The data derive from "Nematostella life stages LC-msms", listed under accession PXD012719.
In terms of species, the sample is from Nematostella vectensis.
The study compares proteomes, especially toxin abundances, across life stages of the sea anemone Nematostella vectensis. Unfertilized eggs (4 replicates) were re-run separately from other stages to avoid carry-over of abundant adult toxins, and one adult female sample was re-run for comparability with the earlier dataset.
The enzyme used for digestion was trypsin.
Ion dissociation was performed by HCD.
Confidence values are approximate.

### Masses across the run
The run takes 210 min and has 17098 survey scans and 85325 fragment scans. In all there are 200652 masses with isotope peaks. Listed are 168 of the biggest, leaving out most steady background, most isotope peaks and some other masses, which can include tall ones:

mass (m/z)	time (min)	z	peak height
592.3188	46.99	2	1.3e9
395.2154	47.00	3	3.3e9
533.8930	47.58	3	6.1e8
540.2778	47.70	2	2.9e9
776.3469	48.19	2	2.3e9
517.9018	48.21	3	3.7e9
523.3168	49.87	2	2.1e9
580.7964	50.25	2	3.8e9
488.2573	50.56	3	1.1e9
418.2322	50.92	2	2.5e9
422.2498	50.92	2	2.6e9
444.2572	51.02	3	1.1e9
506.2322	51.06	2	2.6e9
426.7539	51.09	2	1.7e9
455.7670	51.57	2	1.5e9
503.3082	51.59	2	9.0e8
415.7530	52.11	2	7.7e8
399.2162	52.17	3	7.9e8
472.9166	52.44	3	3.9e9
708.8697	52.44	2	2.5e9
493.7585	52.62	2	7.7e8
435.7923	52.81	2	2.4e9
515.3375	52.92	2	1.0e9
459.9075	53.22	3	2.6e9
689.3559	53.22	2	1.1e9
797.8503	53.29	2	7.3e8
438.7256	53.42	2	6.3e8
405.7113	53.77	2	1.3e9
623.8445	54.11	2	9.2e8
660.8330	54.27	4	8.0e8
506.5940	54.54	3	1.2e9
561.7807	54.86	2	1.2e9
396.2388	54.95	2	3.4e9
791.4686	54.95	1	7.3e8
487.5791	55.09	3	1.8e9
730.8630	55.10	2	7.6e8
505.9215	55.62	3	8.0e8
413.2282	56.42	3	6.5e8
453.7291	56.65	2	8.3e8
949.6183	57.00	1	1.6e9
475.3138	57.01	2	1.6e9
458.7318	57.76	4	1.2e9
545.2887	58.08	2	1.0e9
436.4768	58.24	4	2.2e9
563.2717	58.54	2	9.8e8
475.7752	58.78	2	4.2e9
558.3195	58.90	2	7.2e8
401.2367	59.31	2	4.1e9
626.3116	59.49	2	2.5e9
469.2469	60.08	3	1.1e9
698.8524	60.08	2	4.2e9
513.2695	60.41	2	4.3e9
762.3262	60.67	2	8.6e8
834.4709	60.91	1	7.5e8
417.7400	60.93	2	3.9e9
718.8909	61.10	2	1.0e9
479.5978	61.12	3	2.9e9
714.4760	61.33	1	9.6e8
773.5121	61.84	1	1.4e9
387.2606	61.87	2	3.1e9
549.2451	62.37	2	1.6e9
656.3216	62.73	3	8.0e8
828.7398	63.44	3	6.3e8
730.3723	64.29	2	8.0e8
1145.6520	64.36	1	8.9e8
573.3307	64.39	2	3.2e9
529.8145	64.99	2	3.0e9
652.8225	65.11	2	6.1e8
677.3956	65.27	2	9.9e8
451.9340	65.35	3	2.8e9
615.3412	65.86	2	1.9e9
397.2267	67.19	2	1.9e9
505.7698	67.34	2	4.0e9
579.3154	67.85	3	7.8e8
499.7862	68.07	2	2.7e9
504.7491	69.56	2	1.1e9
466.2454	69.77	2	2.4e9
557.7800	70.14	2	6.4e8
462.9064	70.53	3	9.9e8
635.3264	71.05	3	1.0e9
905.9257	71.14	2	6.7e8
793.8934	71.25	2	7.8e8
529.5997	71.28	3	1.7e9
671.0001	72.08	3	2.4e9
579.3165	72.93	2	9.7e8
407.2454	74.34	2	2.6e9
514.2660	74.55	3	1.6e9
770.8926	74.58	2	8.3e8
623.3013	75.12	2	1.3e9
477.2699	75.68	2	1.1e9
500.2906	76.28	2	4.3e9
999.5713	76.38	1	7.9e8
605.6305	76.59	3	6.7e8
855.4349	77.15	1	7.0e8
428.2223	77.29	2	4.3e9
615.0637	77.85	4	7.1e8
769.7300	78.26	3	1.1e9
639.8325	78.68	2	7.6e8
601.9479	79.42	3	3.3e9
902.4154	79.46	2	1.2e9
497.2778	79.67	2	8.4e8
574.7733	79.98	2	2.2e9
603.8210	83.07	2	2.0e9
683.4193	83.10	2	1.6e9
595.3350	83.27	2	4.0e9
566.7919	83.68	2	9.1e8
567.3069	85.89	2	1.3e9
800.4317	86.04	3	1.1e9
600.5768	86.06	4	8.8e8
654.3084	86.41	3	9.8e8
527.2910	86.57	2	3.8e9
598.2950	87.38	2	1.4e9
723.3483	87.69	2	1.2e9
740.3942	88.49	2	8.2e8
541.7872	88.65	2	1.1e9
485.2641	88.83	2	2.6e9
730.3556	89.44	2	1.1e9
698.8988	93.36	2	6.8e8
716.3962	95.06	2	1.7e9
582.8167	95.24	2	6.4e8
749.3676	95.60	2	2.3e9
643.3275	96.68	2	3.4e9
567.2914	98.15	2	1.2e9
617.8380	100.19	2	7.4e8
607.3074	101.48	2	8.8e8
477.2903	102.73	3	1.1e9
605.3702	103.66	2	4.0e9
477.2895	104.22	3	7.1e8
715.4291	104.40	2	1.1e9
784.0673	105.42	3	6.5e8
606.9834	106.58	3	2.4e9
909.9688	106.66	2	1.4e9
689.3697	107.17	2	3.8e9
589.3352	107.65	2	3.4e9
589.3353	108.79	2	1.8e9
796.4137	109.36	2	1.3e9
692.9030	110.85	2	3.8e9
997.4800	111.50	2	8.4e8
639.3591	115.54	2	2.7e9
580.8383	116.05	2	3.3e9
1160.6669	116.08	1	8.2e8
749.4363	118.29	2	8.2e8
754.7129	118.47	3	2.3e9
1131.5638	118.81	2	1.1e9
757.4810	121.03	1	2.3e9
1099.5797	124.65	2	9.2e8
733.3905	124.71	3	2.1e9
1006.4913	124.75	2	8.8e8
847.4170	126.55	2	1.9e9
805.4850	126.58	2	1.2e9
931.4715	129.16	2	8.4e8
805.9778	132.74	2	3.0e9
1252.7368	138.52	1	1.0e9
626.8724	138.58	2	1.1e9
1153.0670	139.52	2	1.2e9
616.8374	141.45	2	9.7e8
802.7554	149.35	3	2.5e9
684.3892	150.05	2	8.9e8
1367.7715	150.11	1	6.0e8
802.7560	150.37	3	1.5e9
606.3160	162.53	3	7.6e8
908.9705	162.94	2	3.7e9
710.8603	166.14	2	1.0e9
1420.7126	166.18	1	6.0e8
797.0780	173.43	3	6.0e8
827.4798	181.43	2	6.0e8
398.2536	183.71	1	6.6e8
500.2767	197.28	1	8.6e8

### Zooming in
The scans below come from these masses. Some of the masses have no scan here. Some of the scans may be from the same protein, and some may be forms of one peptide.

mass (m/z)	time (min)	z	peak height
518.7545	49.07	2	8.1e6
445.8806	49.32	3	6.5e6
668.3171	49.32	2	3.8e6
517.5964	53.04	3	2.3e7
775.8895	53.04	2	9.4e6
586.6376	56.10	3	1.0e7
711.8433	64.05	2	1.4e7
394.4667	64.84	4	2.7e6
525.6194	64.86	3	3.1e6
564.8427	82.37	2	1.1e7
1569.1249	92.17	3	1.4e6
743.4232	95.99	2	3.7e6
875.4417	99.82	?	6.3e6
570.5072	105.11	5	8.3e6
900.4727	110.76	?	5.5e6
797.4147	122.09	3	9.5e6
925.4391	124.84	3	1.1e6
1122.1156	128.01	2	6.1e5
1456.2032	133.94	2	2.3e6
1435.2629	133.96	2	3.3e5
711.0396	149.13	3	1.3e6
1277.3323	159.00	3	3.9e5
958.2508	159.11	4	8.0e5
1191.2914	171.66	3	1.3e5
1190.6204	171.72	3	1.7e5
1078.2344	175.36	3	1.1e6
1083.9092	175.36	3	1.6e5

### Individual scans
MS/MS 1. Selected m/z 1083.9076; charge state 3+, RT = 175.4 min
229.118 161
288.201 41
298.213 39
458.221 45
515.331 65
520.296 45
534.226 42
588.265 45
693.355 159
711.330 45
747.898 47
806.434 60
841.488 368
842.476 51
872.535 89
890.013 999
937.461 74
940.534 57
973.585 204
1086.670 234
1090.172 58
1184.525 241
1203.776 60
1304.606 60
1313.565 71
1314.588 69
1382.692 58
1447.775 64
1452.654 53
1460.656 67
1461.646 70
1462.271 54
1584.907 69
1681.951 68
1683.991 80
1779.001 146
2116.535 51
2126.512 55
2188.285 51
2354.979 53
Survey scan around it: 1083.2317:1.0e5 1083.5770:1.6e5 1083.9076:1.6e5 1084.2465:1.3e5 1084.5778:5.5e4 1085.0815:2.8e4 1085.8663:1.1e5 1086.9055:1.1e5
Fragment assignments: y17^2 890.013; y16^2 841.488; y9 1086.670; y8 973.585; int(DL) 229.118; y17 1779.001; y7 872.535; y15 1584.907; y16 1681.951; y4 515.331; y18^2 940.534; b8-18 711.330; b5 458.221; y2 288.201
Leading candidate: ALASDVGDLNM(ox)YTTPPPSSGAVITMILNILR as its M+3 isotope (prob. 85%)
From: Gamma-glutamyltransferase (NEMVEDRAFT_v1g112072, A7SBB1)

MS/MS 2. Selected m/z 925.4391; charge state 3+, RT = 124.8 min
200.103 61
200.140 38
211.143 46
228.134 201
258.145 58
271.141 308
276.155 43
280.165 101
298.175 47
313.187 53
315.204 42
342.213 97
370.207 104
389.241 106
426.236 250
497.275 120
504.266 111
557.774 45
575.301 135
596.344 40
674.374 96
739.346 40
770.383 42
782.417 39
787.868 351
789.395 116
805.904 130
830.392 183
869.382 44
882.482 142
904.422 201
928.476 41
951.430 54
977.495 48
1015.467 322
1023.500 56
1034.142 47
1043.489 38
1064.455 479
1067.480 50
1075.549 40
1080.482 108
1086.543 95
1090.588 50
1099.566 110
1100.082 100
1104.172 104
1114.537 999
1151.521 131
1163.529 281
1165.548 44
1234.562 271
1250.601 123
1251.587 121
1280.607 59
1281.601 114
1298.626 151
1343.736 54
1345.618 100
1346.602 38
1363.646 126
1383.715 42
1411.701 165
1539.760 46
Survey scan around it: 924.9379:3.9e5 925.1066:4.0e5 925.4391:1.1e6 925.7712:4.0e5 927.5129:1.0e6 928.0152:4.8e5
Fragment assignments: b10 1114.537; y9 1064.455; b9 1015.467; y10 1163.529; y11 1234.562; int(PSIQ) 426.236; y8 904.422; y15^2 830.392; b13 1411.701; b12 1298.626; y5 575.301; b15^2 805.904; int(PSIQA) 497.275; y7 789.395; b12-17 1281.601; y4 504.266; y3 389.241; int(PSI-18) 280.165; y6 674.374; a10 1086.543; int(QA) 200.103; b12-18 1280.607; y2-18 258.145; int(IQA) 313.187; int(PSI) 298.175; b14 1539.760; b10^2 557.774; y2 276.155; b14^2 770.383; a13 1383.715
Leading candidate: ADLDSLRDEVPSIQAVC(cam)DDVADIEK as its M+1 isotope (prob. 90%)
From: L-xylulose reductase (NEMVEDRAFT_v1g23923, A7S0F0)

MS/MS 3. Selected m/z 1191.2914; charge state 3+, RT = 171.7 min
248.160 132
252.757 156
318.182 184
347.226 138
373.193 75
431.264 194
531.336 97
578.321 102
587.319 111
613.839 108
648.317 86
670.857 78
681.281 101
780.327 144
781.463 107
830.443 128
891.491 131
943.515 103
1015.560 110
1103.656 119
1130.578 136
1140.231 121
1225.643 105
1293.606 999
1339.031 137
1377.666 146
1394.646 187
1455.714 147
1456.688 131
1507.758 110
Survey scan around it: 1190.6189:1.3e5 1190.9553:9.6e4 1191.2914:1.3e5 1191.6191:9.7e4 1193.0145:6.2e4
Fragment assignments: y11 1293.606; y12 1394.646; y3 347.226; y2 248.160; b8 830.443; b5 587.319; y13 1507.758; b13-18 1225.643; b9 943.515
Leading candidate: YPNLVTAALAASAPILYFQGLTPC(cam)EGFNEIVTK as its M+3 isotope (prob. 90%)
From: Lysosomal Pro-X carboxypeptidase (NEMVEDRAFT_v1g120931, A7SJW1)

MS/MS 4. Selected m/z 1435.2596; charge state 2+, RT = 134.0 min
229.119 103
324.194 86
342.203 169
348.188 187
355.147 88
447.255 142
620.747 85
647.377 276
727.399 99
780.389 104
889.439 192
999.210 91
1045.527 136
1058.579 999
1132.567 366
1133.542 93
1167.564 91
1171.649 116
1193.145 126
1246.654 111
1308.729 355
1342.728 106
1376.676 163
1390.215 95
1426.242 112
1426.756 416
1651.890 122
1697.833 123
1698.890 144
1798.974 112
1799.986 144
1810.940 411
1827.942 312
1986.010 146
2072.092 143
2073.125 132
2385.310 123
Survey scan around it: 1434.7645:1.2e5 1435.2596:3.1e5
Fragment assignments: y10 1058.579; p-17^2 13C 1426.756; b18 1810.940; y12 1308.729; y6 647.377; y3 348.188; y16 13C 1799.986; y19 2072.092; y4 447.255; b17 1697.833; y15 1651.890; y11 1171.649; y16 1798.974; p-17^2 1426.242; b9-17 780.389
Leading candidate: GEGGAIVNVSSVFTELHLPNSISLVSNK as its M+1 isotope (prob. 90%)
From: L-xylulose reductase (NEMVEDRAFT_v1g23923, A7S0F0)

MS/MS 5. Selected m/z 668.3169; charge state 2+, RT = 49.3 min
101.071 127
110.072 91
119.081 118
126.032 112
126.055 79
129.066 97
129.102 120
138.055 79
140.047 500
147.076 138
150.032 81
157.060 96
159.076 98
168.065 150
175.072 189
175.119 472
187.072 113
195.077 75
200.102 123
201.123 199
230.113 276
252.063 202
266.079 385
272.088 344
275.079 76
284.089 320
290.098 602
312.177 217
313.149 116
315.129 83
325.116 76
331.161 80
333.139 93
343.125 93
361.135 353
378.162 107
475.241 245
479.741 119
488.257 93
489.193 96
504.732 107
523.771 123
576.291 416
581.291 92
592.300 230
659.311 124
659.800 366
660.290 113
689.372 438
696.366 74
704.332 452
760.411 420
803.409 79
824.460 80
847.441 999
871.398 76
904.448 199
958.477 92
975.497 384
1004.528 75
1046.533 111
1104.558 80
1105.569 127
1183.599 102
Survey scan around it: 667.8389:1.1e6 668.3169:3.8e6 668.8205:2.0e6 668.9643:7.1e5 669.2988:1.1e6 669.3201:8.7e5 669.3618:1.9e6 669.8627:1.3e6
Fragment assignments: y7 847.441; b3 290.098; y1 175.119; y5 689.372; y6 760.411; y4 576.291; y8 975.497; p-17^2 659.800; b4 361.135; b3-18 272.088; y3 475.241; y2 312.177; b2 175.072; a2 147.076; imm. Q 101.071; p-18^2 659.311; y9^2 523.771; int(AQ) 200.102; y8-17^2 479.741; int(DA) 187.072; y9 1046.533; int(SA) 159.076; b5 489.193; b2-18 157.060; b4-18 343.125; a4 333.139; y8^2 488.257; y10^2 581.291; y8-17 958.477; imm. H 110.072; int(DAQ) 315.129
Leading candidate: SSDAQSALTYHR (prob. 99%)
From: Gamma-glutamyltransferase (NEMVEDRAFT_v1g112072, A7SBB1)

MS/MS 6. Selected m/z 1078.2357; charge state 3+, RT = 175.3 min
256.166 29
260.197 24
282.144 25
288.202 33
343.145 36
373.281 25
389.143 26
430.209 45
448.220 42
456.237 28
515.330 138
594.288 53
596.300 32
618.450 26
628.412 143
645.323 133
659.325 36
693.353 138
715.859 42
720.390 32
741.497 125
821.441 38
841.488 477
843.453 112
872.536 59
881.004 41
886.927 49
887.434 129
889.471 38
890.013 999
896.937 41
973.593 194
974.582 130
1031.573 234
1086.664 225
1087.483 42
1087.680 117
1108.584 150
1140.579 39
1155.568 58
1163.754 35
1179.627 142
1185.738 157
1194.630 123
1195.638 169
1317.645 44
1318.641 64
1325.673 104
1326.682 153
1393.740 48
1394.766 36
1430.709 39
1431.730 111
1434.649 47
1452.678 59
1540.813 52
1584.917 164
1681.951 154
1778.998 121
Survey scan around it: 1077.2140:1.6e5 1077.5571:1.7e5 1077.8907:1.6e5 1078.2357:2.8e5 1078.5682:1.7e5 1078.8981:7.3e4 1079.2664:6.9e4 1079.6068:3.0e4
Fragment assignments: y17^2 890.013; y16^2 841.488; y9 1086.664; y8 973.593; y15 1584.917; y10 1185.738; y16 1681.951; y5 628.412; y4 515.330; y6 741.497; y17 1778.998; y7 872.536; b14 1452.678; b14-18 1434.649; y17-18^2 881.004; y2 288.202; b7-18 596.300; b3 256.166; int(PPS) 282.144
Leading candidate: ALASDVGDLNMYTTPPPSSGAVITMILNILR as its M+2 isotope (prob. 90%)
From: Gamma-glutamyltransferase (NEMVEDRAFT_v1g112072, A7SBB1)

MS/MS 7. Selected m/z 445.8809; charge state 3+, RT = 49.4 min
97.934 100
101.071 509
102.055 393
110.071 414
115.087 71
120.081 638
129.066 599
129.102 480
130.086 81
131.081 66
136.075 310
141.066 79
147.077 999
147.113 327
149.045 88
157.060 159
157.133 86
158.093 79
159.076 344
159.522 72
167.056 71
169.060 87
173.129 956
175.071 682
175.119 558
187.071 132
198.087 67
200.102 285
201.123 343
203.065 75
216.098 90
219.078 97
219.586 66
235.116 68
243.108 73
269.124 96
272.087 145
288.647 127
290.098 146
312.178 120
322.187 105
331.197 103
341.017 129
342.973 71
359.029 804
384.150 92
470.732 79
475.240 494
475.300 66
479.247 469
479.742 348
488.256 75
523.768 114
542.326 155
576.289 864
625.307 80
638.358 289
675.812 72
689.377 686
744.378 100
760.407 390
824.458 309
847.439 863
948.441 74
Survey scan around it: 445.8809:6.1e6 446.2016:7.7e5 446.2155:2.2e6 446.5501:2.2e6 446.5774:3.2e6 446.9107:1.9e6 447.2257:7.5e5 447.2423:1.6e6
The same neutral mass as scan 5, in a different charge state and at about the same time. Shared peaks include scan 5's y2, y3, y4, y5, y6, y7, y8^2 and y9^2.
Fragment assignments: a2 147.077; y4 576.289; y7 847.439; y5 689.377; b2 175.071; y1 175.119; imm. Q 101.071; y3 475.240; y8-18^2 479.247; imm. H 110.071; y6 760.407; y8-17^2 479.742; int(SA) 159.076; imm. Y 136.075; int(AQ) 200.102; b2-18 157.060; b3 290.098; b3-18 272.087; int(DA) 187.071; y4^2 288.647; y2 312.178; y9^2 523.768; int(QS) 216.098; int(SA-18) 141.066; y1-17 158.093; y8^2 488.256; int(SD) 203.065; int(QS-18) 198.087; int(SA-28) 131.081
Leading candidate: SSDAQSALTYHR (prob. 99%)
From: Gamma-glutamyltransferase (NEMVEDRAFT_v1g112072, A7SBB1)

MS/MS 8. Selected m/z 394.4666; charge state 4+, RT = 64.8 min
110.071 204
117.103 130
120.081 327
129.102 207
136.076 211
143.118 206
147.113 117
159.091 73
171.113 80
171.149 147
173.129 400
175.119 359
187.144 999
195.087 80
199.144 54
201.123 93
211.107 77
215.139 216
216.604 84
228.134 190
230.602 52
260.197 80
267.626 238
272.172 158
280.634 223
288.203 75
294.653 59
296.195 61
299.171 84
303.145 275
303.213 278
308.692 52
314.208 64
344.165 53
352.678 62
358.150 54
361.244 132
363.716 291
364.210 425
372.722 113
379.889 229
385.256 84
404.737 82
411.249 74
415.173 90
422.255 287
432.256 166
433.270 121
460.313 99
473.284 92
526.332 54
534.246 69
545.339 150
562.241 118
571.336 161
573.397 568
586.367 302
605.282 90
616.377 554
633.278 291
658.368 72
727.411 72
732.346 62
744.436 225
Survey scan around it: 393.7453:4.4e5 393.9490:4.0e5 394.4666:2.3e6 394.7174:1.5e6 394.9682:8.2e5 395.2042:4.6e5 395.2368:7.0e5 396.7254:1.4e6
Fragment assignments: y5 616.377; y6-17^2 364.210; y1 175.119; imm. F 120.081; b6 633.278; y6-18^2 363.716; y7^2 422.255; y2 303.213; y6 744.436; imm. Y 136.076; imm. H 110.071; y3 432.256; y4 545.339; b5 562.241; y6^2 372.722; a6 605.282; b4 415.173; int(VQA) 299.171; y6-17 727.411; a5 534.246; b7 732.346; b3 358.150; y5^2 308.692
Leading candidate: GYHGFAVVQAIEKR (prob. 99%)
From: Gamma-glutamyltransferase (NEMVEDRAFT_v1g112072, A7SBB1)

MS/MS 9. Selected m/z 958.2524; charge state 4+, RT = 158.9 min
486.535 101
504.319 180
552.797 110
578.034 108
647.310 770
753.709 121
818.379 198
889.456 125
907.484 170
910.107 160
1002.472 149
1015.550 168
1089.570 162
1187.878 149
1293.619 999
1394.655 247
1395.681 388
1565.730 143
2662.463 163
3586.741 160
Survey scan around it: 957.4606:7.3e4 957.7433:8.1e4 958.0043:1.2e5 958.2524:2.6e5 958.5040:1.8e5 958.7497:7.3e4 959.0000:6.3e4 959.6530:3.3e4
Fragment assignments: y11 1293.619; y11^2 647.310; y12 1394.655; y8 907.484; b10 1089.570
Leading candidate: MKYPNLVTAALAASAPILYFQGLTPC(cam)EGFNEIVTK as its M+2 isotope (prob. 55%)
From: Lysosomal Pro-X carboxypeptidase (NEMVEDRAFT_v1g120931, A7SJW1), if the peptide is right

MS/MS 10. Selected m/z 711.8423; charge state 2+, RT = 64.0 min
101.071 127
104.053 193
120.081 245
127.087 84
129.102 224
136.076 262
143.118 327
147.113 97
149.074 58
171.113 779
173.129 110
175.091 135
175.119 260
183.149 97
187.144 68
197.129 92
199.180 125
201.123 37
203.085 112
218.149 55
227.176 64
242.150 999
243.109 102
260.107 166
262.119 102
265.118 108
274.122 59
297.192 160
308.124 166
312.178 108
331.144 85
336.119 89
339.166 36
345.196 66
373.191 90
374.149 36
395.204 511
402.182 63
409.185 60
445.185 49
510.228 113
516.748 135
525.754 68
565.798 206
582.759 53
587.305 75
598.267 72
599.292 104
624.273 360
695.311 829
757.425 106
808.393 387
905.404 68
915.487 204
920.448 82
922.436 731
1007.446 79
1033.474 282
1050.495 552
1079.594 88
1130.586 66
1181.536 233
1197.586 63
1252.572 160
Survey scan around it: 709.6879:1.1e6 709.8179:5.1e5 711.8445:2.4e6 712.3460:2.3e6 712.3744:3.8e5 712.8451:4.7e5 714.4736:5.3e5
Fragment assignments: b3 242.150; y6 695.311; b2 171.113; y8 922.436; y9 1050.495; y3 395.204; y7 808.393; y5 624.273; a2 143.118; y9-17 1033.474; imm. Y 136.076; y1 175.119; y10 1181.536; imm. M 104.053; int(MQ) 260.107; y11 1252.572; int(AM-28) 175.091; y9-18^2 516.748; imm. Q 101.071; y4 510.228; int(AM) 203.085; int(QN) 243.109; b4 373.191; int(DGY) 336.119; int(AMQ) 331.144; b6-17 598.267; y8-17 905.404; y9^2 525.754; a4 345.196; int(AAMQ) 402.182; int(AAM) 274.122; y10-17^2 582.759; int(AMQN) 445.185; int(MQN) 374.149
Leading candidate: VAAMQNLANDGYR (prob. 99%)
From: HIT domain-containing protein (NEMVEDRAFT_v1g231092, A7SX81)
Likely interfering peptide: GGFFVGTPEKVER [z=2] - b3 262.119; b4 409.185; y6 757.425; y8 915.487

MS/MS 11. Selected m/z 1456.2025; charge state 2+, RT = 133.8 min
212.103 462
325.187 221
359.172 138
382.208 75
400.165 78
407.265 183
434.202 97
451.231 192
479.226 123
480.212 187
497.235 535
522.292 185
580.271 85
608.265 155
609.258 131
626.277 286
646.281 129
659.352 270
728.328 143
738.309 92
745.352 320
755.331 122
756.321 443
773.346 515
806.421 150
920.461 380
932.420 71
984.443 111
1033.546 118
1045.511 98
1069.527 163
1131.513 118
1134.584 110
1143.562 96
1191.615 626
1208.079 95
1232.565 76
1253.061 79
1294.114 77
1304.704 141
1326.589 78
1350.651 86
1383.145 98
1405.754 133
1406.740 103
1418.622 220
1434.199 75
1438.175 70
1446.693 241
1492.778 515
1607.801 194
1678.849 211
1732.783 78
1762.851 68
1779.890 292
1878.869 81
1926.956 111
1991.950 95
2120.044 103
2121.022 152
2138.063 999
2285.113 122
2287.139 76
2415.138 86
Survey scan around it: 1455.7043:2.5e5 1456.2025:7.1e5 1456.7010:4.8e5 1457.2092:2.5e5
Fragment assignments: nothing assigned
Leading candidate: unidentified

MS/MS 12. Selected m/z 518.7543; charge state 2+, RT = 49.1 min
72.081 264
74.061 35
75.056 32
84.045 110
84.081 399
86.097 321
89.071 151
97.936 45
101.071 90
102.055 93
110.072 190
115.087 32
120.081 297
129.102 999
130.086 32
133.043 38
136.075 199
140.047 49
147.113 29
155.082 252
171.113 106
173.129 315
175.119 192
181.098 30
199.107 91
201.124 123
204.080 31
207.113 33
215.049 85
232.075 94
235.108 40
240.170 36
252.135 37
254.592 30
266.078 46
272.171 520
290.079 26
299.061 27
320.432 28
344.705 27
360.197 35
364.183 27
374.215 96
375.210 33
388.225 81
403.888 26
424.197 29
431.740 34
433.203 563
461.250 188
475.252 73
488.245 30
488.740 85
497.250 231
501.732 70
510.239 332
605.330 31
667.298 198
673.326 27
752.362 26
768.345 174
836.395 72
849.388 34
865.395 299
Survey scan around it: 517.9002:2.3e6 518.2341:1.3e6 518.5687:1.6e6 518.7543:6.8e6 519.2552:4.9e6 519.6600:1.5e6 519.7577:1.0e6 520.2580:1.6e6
Fragment assignments: y2 272.171; p-17^2 510.239; imm. L/I 86.097; a2 173.129; imm. Y 136.075; y1 175.119; b2 201.124; imm. Q-17 84.045; imm. Q 101.071; y7 836.395; y6 673.326; b3 364.183
Leading candidate: SIYAQSDPR (prob. 80%)
From: Gamma-glutamyltransferase (NEMVEDRAFT_v1g112072, A7SBB1), if the peptide is right

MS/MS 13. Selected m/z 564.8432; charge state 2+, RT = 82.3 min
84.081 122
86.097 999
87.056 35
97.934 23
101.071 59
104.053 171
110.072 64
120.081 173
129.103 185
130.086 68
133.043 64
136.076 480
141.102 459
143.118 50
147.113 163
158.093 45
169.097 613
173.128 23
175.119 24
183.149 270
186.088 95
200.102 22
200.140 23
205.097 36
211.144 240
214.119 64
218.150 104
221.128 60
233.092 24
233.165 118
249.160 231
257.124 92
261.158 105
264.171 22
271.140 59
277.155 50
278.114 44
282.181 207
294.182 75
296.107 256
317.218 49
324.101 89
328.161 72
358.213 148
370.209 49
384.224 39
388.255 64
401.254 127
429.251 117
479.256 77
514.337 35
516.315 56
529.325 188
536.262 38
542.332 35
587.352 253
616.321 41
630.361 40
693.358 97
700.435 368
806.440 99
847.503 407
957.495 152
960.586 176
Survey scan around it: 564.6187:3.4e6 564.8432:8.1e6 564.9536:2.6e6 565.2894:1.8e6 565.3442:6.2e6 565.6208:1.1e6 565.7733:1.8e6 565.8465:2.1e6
Fragment assignments: imm. L/I 86.097; b2 169.097; a2 141.102; y8 847.503; y7 700.435; int(PL-28) 183.149; y6 587.352; int(PL) 211.144; b3 282.181; y10^2 529.325; y1-18 129.103; y9 960.586; imm. F 120.081; y1 147.113; int(PLF) 358.213; a4 401.254; imm. K-17 84.081; int(LF-28) 233.165; b4 429.251; int(LF) 261.158; y2 218.150; y6^2 294.182; y1-17 130.086; y4 388.255; int(AQA) 271.140; imm. Q 101.071; y5 516.315; int(AQAV) 370.209; y3 317.218; int(IAQA) 384.224; b5 542.332; a5 514.337; y2-18 200.140; int(AQ) 200.102; b3-18 264.171
Leading candidate: APLFIAQAVAK (prob. 99%)
From: L-xylulose reductase (NEMVEDRAFT_v1g23923, A7S0F0)

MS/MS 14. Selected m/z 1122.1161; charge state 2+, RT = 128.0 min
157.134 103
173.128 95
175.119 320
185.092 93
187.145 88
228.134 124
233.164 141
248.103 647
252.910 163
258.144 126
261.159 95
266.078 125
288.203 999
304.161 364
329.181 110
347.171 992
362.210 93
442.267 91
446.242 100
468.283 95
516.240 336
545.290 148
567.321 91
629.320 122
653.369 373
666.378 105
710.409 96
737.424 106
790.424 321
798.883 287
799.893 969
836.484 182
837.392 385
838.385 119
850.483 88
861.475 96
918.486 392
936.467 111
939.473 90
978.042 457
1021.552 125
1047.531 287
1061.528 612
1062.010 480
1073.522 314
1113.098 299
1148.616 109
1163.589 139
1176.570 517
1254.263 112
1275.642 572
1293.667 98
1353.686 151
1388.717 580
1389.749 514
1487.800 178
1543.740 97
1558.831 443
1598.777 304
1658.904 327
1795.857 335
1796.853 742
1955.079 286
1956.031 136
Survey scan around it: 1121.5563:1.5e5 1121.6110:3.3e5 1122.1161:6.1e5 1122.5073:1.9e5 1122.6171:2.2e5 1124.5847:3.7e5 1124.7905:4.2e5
Fragment assignments: y2 288.203; y12 1388.717; y11 1275.642; y10 1176.570; y18^2 978.042; y14 1558.831; y8 918.486; y5 653.369; y6 790.424; y1 175.119; p-17^2 1113.098; y9 1047.531; y18 1955.079; b9-18 836.484; y13 1487.800; y19^2 1021.552; y11-18^2 629.320; b8-18 737.424; b7-18 666.378; y7 861.475; a2 173.128; int(PSLVA) 468.283; b6-18 567.321
Leading candidate: SLSPSLVAVLVEEGAHHLDLR as its M+1 isotope (prob. 99%)
From: Lysosomal Pro-X carboxypeptidase (NEMVEDRAFT_v1g120931, A7SJW1)

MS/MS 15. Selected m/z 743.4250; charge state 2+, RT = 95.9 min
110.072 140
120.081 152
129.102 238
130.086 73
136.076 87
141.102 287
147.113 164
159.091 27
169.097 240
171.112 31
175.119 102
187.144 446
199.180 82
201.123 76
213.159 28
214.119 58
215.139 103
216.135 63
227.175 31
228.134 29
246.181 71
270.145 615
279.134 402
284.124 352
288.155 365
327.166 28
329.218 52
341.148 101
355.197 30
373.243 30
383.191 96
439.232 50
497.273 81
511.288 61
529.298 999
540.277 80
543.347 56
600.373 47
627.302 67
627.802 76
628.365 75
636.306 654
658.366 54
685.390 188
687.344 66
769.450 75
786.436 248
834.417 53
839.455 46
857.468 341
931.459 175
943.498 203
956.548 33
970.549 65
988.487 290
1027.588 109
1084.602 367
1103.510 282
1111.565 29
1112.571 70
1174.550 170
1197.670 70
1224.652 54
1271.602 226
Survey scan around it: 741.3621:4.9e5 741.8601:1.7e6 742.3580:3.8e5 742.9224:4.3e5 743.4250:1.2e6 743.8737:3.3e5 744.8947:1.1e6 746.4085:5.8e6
Fragment assignments: y5 529.298; b3-18 270.145; y12 1084.602; b3 288.155; int(PGE) 284.124; b10 857.468; y8 786.436; y1-18 129.102; y7 685.390; y1 147.113; y11 1027.588; int(VPGE) 383.191; b6-18 497.273; b7 628.365; y1-17 130.086; y2 246.181; y13 1197.670; y10 970.549; y5-18 511.288; a7 600.373; b10-18 839.455; b11 956.548; int(TGVP) 355.197; int(LGG) 228.134
Leading candidate: SSLLGGLATGVPGEVK as its M+1 isotope (prob. 99%)
From: Gamma-glutamyltransferase (NEMVEDRAFT_v1g112072, A7SBB1)

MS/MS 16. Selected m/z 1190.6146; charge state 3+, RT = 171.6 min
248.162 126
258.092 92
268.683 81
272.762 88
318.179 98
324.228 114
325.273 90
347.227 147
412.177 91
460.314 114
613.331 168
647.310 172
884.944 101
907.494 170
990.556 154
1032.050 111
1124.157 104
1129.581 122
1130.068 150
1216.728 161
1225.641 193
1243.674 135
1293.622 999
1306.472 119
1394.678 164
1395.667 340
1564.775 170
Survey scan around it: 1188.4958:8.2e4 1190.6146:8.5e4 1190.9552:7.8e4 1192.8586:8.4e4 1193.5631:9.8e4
Fragment assignments: y11 1293.622; y11^2 647.310; y8 907.494; y14 1564.775; y12 1394.678; y3 347.227; b13 1243.674; y2 248.162; y4 460.314; int(PIL) 324.228; int(PC(cam)) 258.092
Leading candidate: YPNLVTAALAASAPILYFQGLTPC(cam)EGFNEIVTK as its M+1 isotope (prob. 65%); or YPNLVTAALAASAPILYFQ(deam)GLTPC(cam)EGFNEIVTK (prob. 20%); or YPN(deam)LVTAALAASAPILYFQGLTPC(cam)EGFNEIVTK (prob. 5%)
A deamidated peptide is hard to tell from a heavier isotope of the unmodified one.
From: Lysosomal Pro-X carboxypeptidase (NEMVEDRAFT_v1g120931, A7SJW1)

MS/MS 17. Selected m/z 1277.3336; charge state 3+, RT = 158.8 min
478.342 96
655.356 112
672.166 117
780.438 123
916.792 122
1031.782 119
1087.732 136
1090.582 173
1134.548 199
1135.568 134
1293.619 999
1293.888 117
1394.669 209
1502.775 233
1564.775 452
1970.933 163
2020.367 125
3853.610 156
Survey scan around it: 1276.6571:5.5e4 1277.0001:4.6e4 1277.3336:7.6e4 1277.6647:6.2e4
Fragment assignments: y11 1293.619; y14 1564.775; b15 1502.775; y12 1394.669
Leading candidate: MKYPNLVTAALAASAPILYFQGLTPC(cam)EGFNEIVTK as its M+2 isotope (prob. 55%)
From: Lysosomal Pro-X carboxypeptidase (NEMVEDRAFT_v1g120931, A7SJW1), if the peptide is right

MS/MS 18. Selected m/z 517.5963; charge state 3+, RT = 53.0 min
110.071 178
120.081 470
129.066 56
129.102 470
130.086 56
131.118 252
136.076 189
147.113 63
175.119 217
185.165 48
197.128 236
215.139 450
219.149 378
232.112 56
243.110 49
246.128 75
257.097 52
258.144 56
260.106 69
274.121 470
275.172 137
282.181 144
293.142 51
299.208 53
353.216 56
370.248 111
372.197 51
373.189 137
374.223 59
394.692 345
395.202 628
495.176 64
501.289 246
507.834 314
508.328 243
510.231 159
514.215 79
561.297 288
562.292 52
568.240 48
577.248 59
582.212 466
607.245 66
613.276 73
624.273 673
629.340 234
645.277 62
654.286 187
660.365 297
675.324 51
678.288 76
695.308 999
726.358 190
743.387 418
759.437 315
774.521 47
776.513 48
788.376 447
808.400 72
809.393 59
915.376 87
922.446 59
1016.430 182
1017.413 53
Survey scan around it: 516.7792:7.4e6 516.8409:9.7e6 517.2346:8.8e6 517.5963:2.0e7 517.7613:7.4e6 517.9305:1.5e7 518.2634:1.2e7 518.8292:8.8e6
Compared with scan 10, this peptide measures about 128.10 Da heavier. Recurring here: that scan's y1, y3, y4, y5, y6, y7 and y8. Shifted by that mass: scan 10's b2 to 299.208 (b3 here), b3 to 370.248 (b4 here), b4 to 501.289 (b5 here).
Fragment assignments: y6 695.308; y5 624.273; y3 395.202; int(AAM) 274.121; b7 743.387; b5 501.289; b6 629.340; y1 175.119; b7-17 726.358; imm. Y 136.076; y4 510.231; b3-17 282.181; int(VAAM) 373.189; b4 370.248; y6-17 678.288; y7 808.400; y5-17 607.245; y8 922.446; b4-17 353.216; b3 299.208; b7^2 372.197
Leading candidate: KVAAMQNLANDGYR (prob. 99%)
From: HIT domain-containing protein (NEMVEDRAFT_v1g231092, A7SX81)

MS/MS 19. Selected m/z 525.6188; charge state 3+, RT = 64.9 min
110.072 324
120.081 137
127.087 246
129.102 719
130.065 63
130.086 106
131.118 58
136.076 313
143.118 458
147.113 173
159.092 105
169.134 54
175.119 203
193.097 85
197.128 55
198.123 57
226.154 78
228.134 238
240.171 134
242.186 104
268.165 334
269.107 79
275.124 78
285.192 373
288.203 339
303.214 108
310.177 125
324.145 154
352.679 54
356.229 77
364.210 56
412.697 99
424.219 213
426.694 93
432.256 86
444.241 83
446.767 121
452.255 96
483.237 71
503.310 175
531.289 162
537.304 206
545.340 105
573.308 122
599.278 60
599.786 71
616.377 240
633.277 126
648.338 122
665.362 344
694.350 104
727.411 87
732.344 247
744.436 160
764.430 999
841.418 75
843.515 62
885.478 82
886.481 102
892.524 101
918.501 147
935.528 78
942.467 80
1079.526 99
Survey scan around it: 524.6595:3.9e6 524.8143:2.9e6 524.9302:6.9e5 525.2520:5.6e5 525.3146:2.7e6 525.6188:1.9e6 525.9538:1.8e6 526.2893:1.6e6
Same neutral mass as scan 8, in a different charge state and at about the same time. Shared peaks include scan 8's b6, b7, y1, y2, y3, y4, y5 and y6.
Fragment assignments: imm. H 110.072; imm. Y 136.076; b7 732.344; y5 616.377; y1 175.119; y6 744.436; imm. F 120.081; b6 633.277; y2 303.214; y4 545.340; y12^3 452.255; y6-17 727.411; y3 432.256; a2 193.097; y6-17^2 364.210
Leading candidate: GYHGFAVVQAIEKR (prob. 99%)
From: Gamma-glutamyltransferase (NEMVEDRAFT_v1g112072, A7SBB1)

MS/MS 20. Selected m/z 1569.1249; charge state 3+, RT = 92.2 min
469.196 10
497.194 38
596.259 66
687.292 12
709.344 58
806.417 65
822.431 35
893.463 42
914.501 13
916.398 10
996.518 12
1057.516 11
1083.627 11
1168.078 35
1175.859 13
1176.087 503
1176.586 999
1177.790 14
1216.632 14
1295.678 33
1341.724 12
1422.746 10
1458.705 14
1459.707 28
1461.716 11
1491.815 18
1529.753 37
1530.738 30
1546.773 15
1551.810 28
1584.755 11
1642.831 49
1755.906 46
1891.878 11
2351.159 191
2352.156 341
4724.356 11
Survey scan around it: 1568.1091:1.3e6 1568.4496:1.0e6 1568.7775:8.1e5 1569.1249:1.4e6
Fragment assignments: b10 1176.586; y19^2 1176.087; b21 2352.156; y19 2351.159; p-64^3 1546.773
Leading candidate: LIESQETFDLLVNNAGFAIFESFLEIKPESFDRM(ox)HETNVR as its M+3 isotope (prob. 30%); or QKTLC(cam)PTWDQTLIFHVDLFDSLENIQRNPPTVVM(ox)ELFDK as its M+1 isotope (prob. 15%)
More than one sequence is compatible with the scan.
From: L-xylulose reductase (NEMVEDRAFT_v1g23923, A7S0F0), if the peptide is right

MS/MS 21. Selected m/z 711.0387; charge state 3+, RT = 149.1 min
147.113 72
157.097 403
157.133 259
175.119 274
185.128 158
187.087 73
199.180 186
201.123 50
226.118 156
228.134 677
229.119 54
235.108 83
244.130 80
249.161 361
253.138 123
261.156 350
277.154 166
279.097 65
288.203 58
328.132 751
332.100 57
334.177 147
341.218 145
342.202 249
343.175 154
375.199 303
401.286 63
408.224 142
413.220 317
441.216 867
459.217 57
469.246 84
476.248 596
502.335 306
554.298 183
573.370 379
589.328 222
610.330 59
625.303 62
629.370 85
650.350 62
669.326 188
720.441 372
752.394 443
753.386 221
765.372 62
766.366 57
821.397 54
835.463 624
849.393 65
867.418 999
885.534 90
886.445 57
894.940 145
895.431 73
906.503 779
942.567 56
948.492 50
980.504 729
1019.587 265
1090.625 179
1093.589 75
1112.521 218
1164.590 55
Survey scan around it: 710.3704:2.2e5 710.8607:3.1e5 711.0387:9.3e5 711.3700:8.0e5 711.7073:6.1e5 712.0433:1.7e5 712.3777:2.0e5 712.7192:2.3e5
Fragment assignments: y8 906.503; y7 835.463; y14-18^2 752.394; y5 573.370; y6 720.441; a2 249.161; y4 502.335; y1 175.119; y9 1019.587; b10 1112.521; y10 1090.625; b2 277.154; b3 334.177; y3 401.286; b5 610.330; y2 288.203
Leading candidate: YLGYLSSEQALADFATLIR (prob. 99%)
From: Lysosomal Pro-X carboxypeptidase (NEMVEDRAFT_v1g120931, A7SJW1)

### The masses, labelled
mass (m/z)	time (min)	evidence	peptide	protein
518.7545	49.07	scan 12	SIYAQSDPR (uncertain)	Gamma-glutamyltransferase (A7SBB1), if the peptide is right
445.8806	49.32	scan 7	SSDAQSALTYHR	Gamma-glutamyltransferase (A7SBB1)
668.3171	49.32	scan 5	SSDAQSALTYHR	Gamma-glutamyltransferase (A7SBB1)
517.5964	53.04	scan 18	KVAAMQNLANDGYR	HIT domain-containing protein (A7SX81)
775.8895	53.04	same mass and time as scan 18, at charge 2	KVAAMQNLANDGYR	HIT domain-containing protein (A7SX81)
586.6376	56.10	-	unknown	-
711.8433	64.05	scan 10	VAAMQNLANDGYR	HIT domain-containing protein (A7SX81)
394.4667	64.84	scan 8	GYHGFAVVQAIEKR	Gamma-glutamyltransferase (A7SBB1)
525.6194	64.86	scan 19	GYHGFAVVQAIEKR	Gamma-glutamyltransferase (A7SBB1)
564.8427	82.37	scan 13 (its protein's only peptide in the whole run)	APLFIAQAVAK	L-xylulose reductase (A7S0F0) (rests on one peptide)
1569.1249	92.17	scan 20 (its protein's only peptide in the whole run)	LIESQETFDLLVNNAGFAIFESFLEIKPESFDRM(ox)HETNVR as its M+3 isotope (only a guess)	L-xylulose reductase (A7S0F0), if the peptide is right (rests on one peptide)
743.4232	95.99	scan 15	SSLLGGLATGVPGEVK as its M+1 isotope	Gamma-glutamyltransferase (A7SBB1)
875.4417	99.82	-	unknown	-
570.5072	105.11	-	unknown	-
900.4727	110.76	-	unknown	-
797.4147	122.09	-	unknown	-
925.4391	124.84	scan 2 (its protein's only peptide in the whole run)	ADLDSLRDEVPSIQAVC(cam)DDVADIEK as its M+1 isotope	L-xylulose reductase (A7S0F0) (rests on one peptide)
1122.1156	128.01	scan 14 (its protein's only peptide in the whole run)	SLSPSLVAVLVEEGAHHLDLR as its M+1 isotope	Lysosomal Pro-X carboxypeptidase (A7SJW1) (rests on one peptide)
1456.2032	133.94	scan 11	unknown	-
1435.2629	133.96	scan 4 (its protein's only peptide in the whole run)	GEGGAIVNVSSVFTELHLPNSISLVSNK as its M+1 isotope	L-xylulose reductase (A7S0F0) (rests on one peptide)
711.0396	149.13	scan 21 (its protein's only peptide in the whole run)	YLGYLSSEQALADFATLIR	Lysosomal Pro-X carboxypeptidase (A7SJW1) (rests on one peptide)
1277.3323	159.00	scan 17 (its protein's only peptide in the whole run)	MKYPNLVTAALAASAPILYFQGLTPC(cam)EGFNEIVTK as its M+2 isotope (uncertain)	Lysosomal Pro-X carboxypeptidase (A7SJW1), if the peptide is right (rests on one peptide)
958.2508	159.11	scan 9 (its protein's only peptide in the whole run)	MKYPNLVTAALAASAPILYFQGLTPC(cam)EGFNEIVTK as its M+2 isotope (uncertain)	Lysosomal Pro-X carboxypeptidase (A7SJW1), if the peptide is right (rests on one peptide)
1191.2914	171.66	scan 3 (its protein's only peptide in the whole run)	YPNLVTAALAASAPILYFQGLTPC(cam)EGFNEIVTK as its M+3 isotope	Lysosomal Pro-X carboxypeptidase (A7SJW1) (rests on one peptide)
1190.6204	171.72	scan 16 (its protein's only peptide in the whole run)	YPNLVTAALAASAPILYFQGLTPC(cam)EGFNEIVTK as its M+1 isotope (uncertain)	Lysosomal Pro-X carboxypeptidase (A7SJW1) (rests on one peptide)
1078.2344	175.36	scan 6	ALASDVGDLNMYTTPPPSSGAVITMILNILR as its M+2 isotope	Gamma-glutamyltransferase (A7SBB1)
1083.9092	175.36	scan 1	ALASDVGDLNM(ox)YTTPPPSSGAVITMILNILR as its M+3 isotope	Gamma-glutamyltransferase (A7SBB1)

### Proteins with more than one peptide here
- Scans 1, 5, 6, 7, 8, 15 and 19: 4 peptides of Gamma-glutamyltransferase (NEMVEDRAFT_v1g112072, A7SBB1). These scans cover residues 82-97, 220-250, 260-271 and 504-517 of its 539 residues. Scan 12 may belong here too.
- Scans 2, 4 and 13: 3 peptides of L-xylulose reductase (NEMVEDRAFT_v1g23923, A7S0F0). These scans cover residues 42-66, 110-120 and 126-153 of its 210 residues. Scan 20 may belong here too.
- Scans 3, 14, 16 and 21: 3 peptides of Lysosomal Pro-X carboxypeptidase (NEMVEDRAFT_v1g120931, A7SJW1). These scans cover residues 84-102, 135-167 and 385-405 of its 436 residues. Scans 9 and 17 may belong here too.
- Scans 10 and 18: 2 peptides of HIT domain-containing protein (NEMVEDRAFT_v1g231092, A7SX81). These scans cover residues 72-85 of its 116 residues.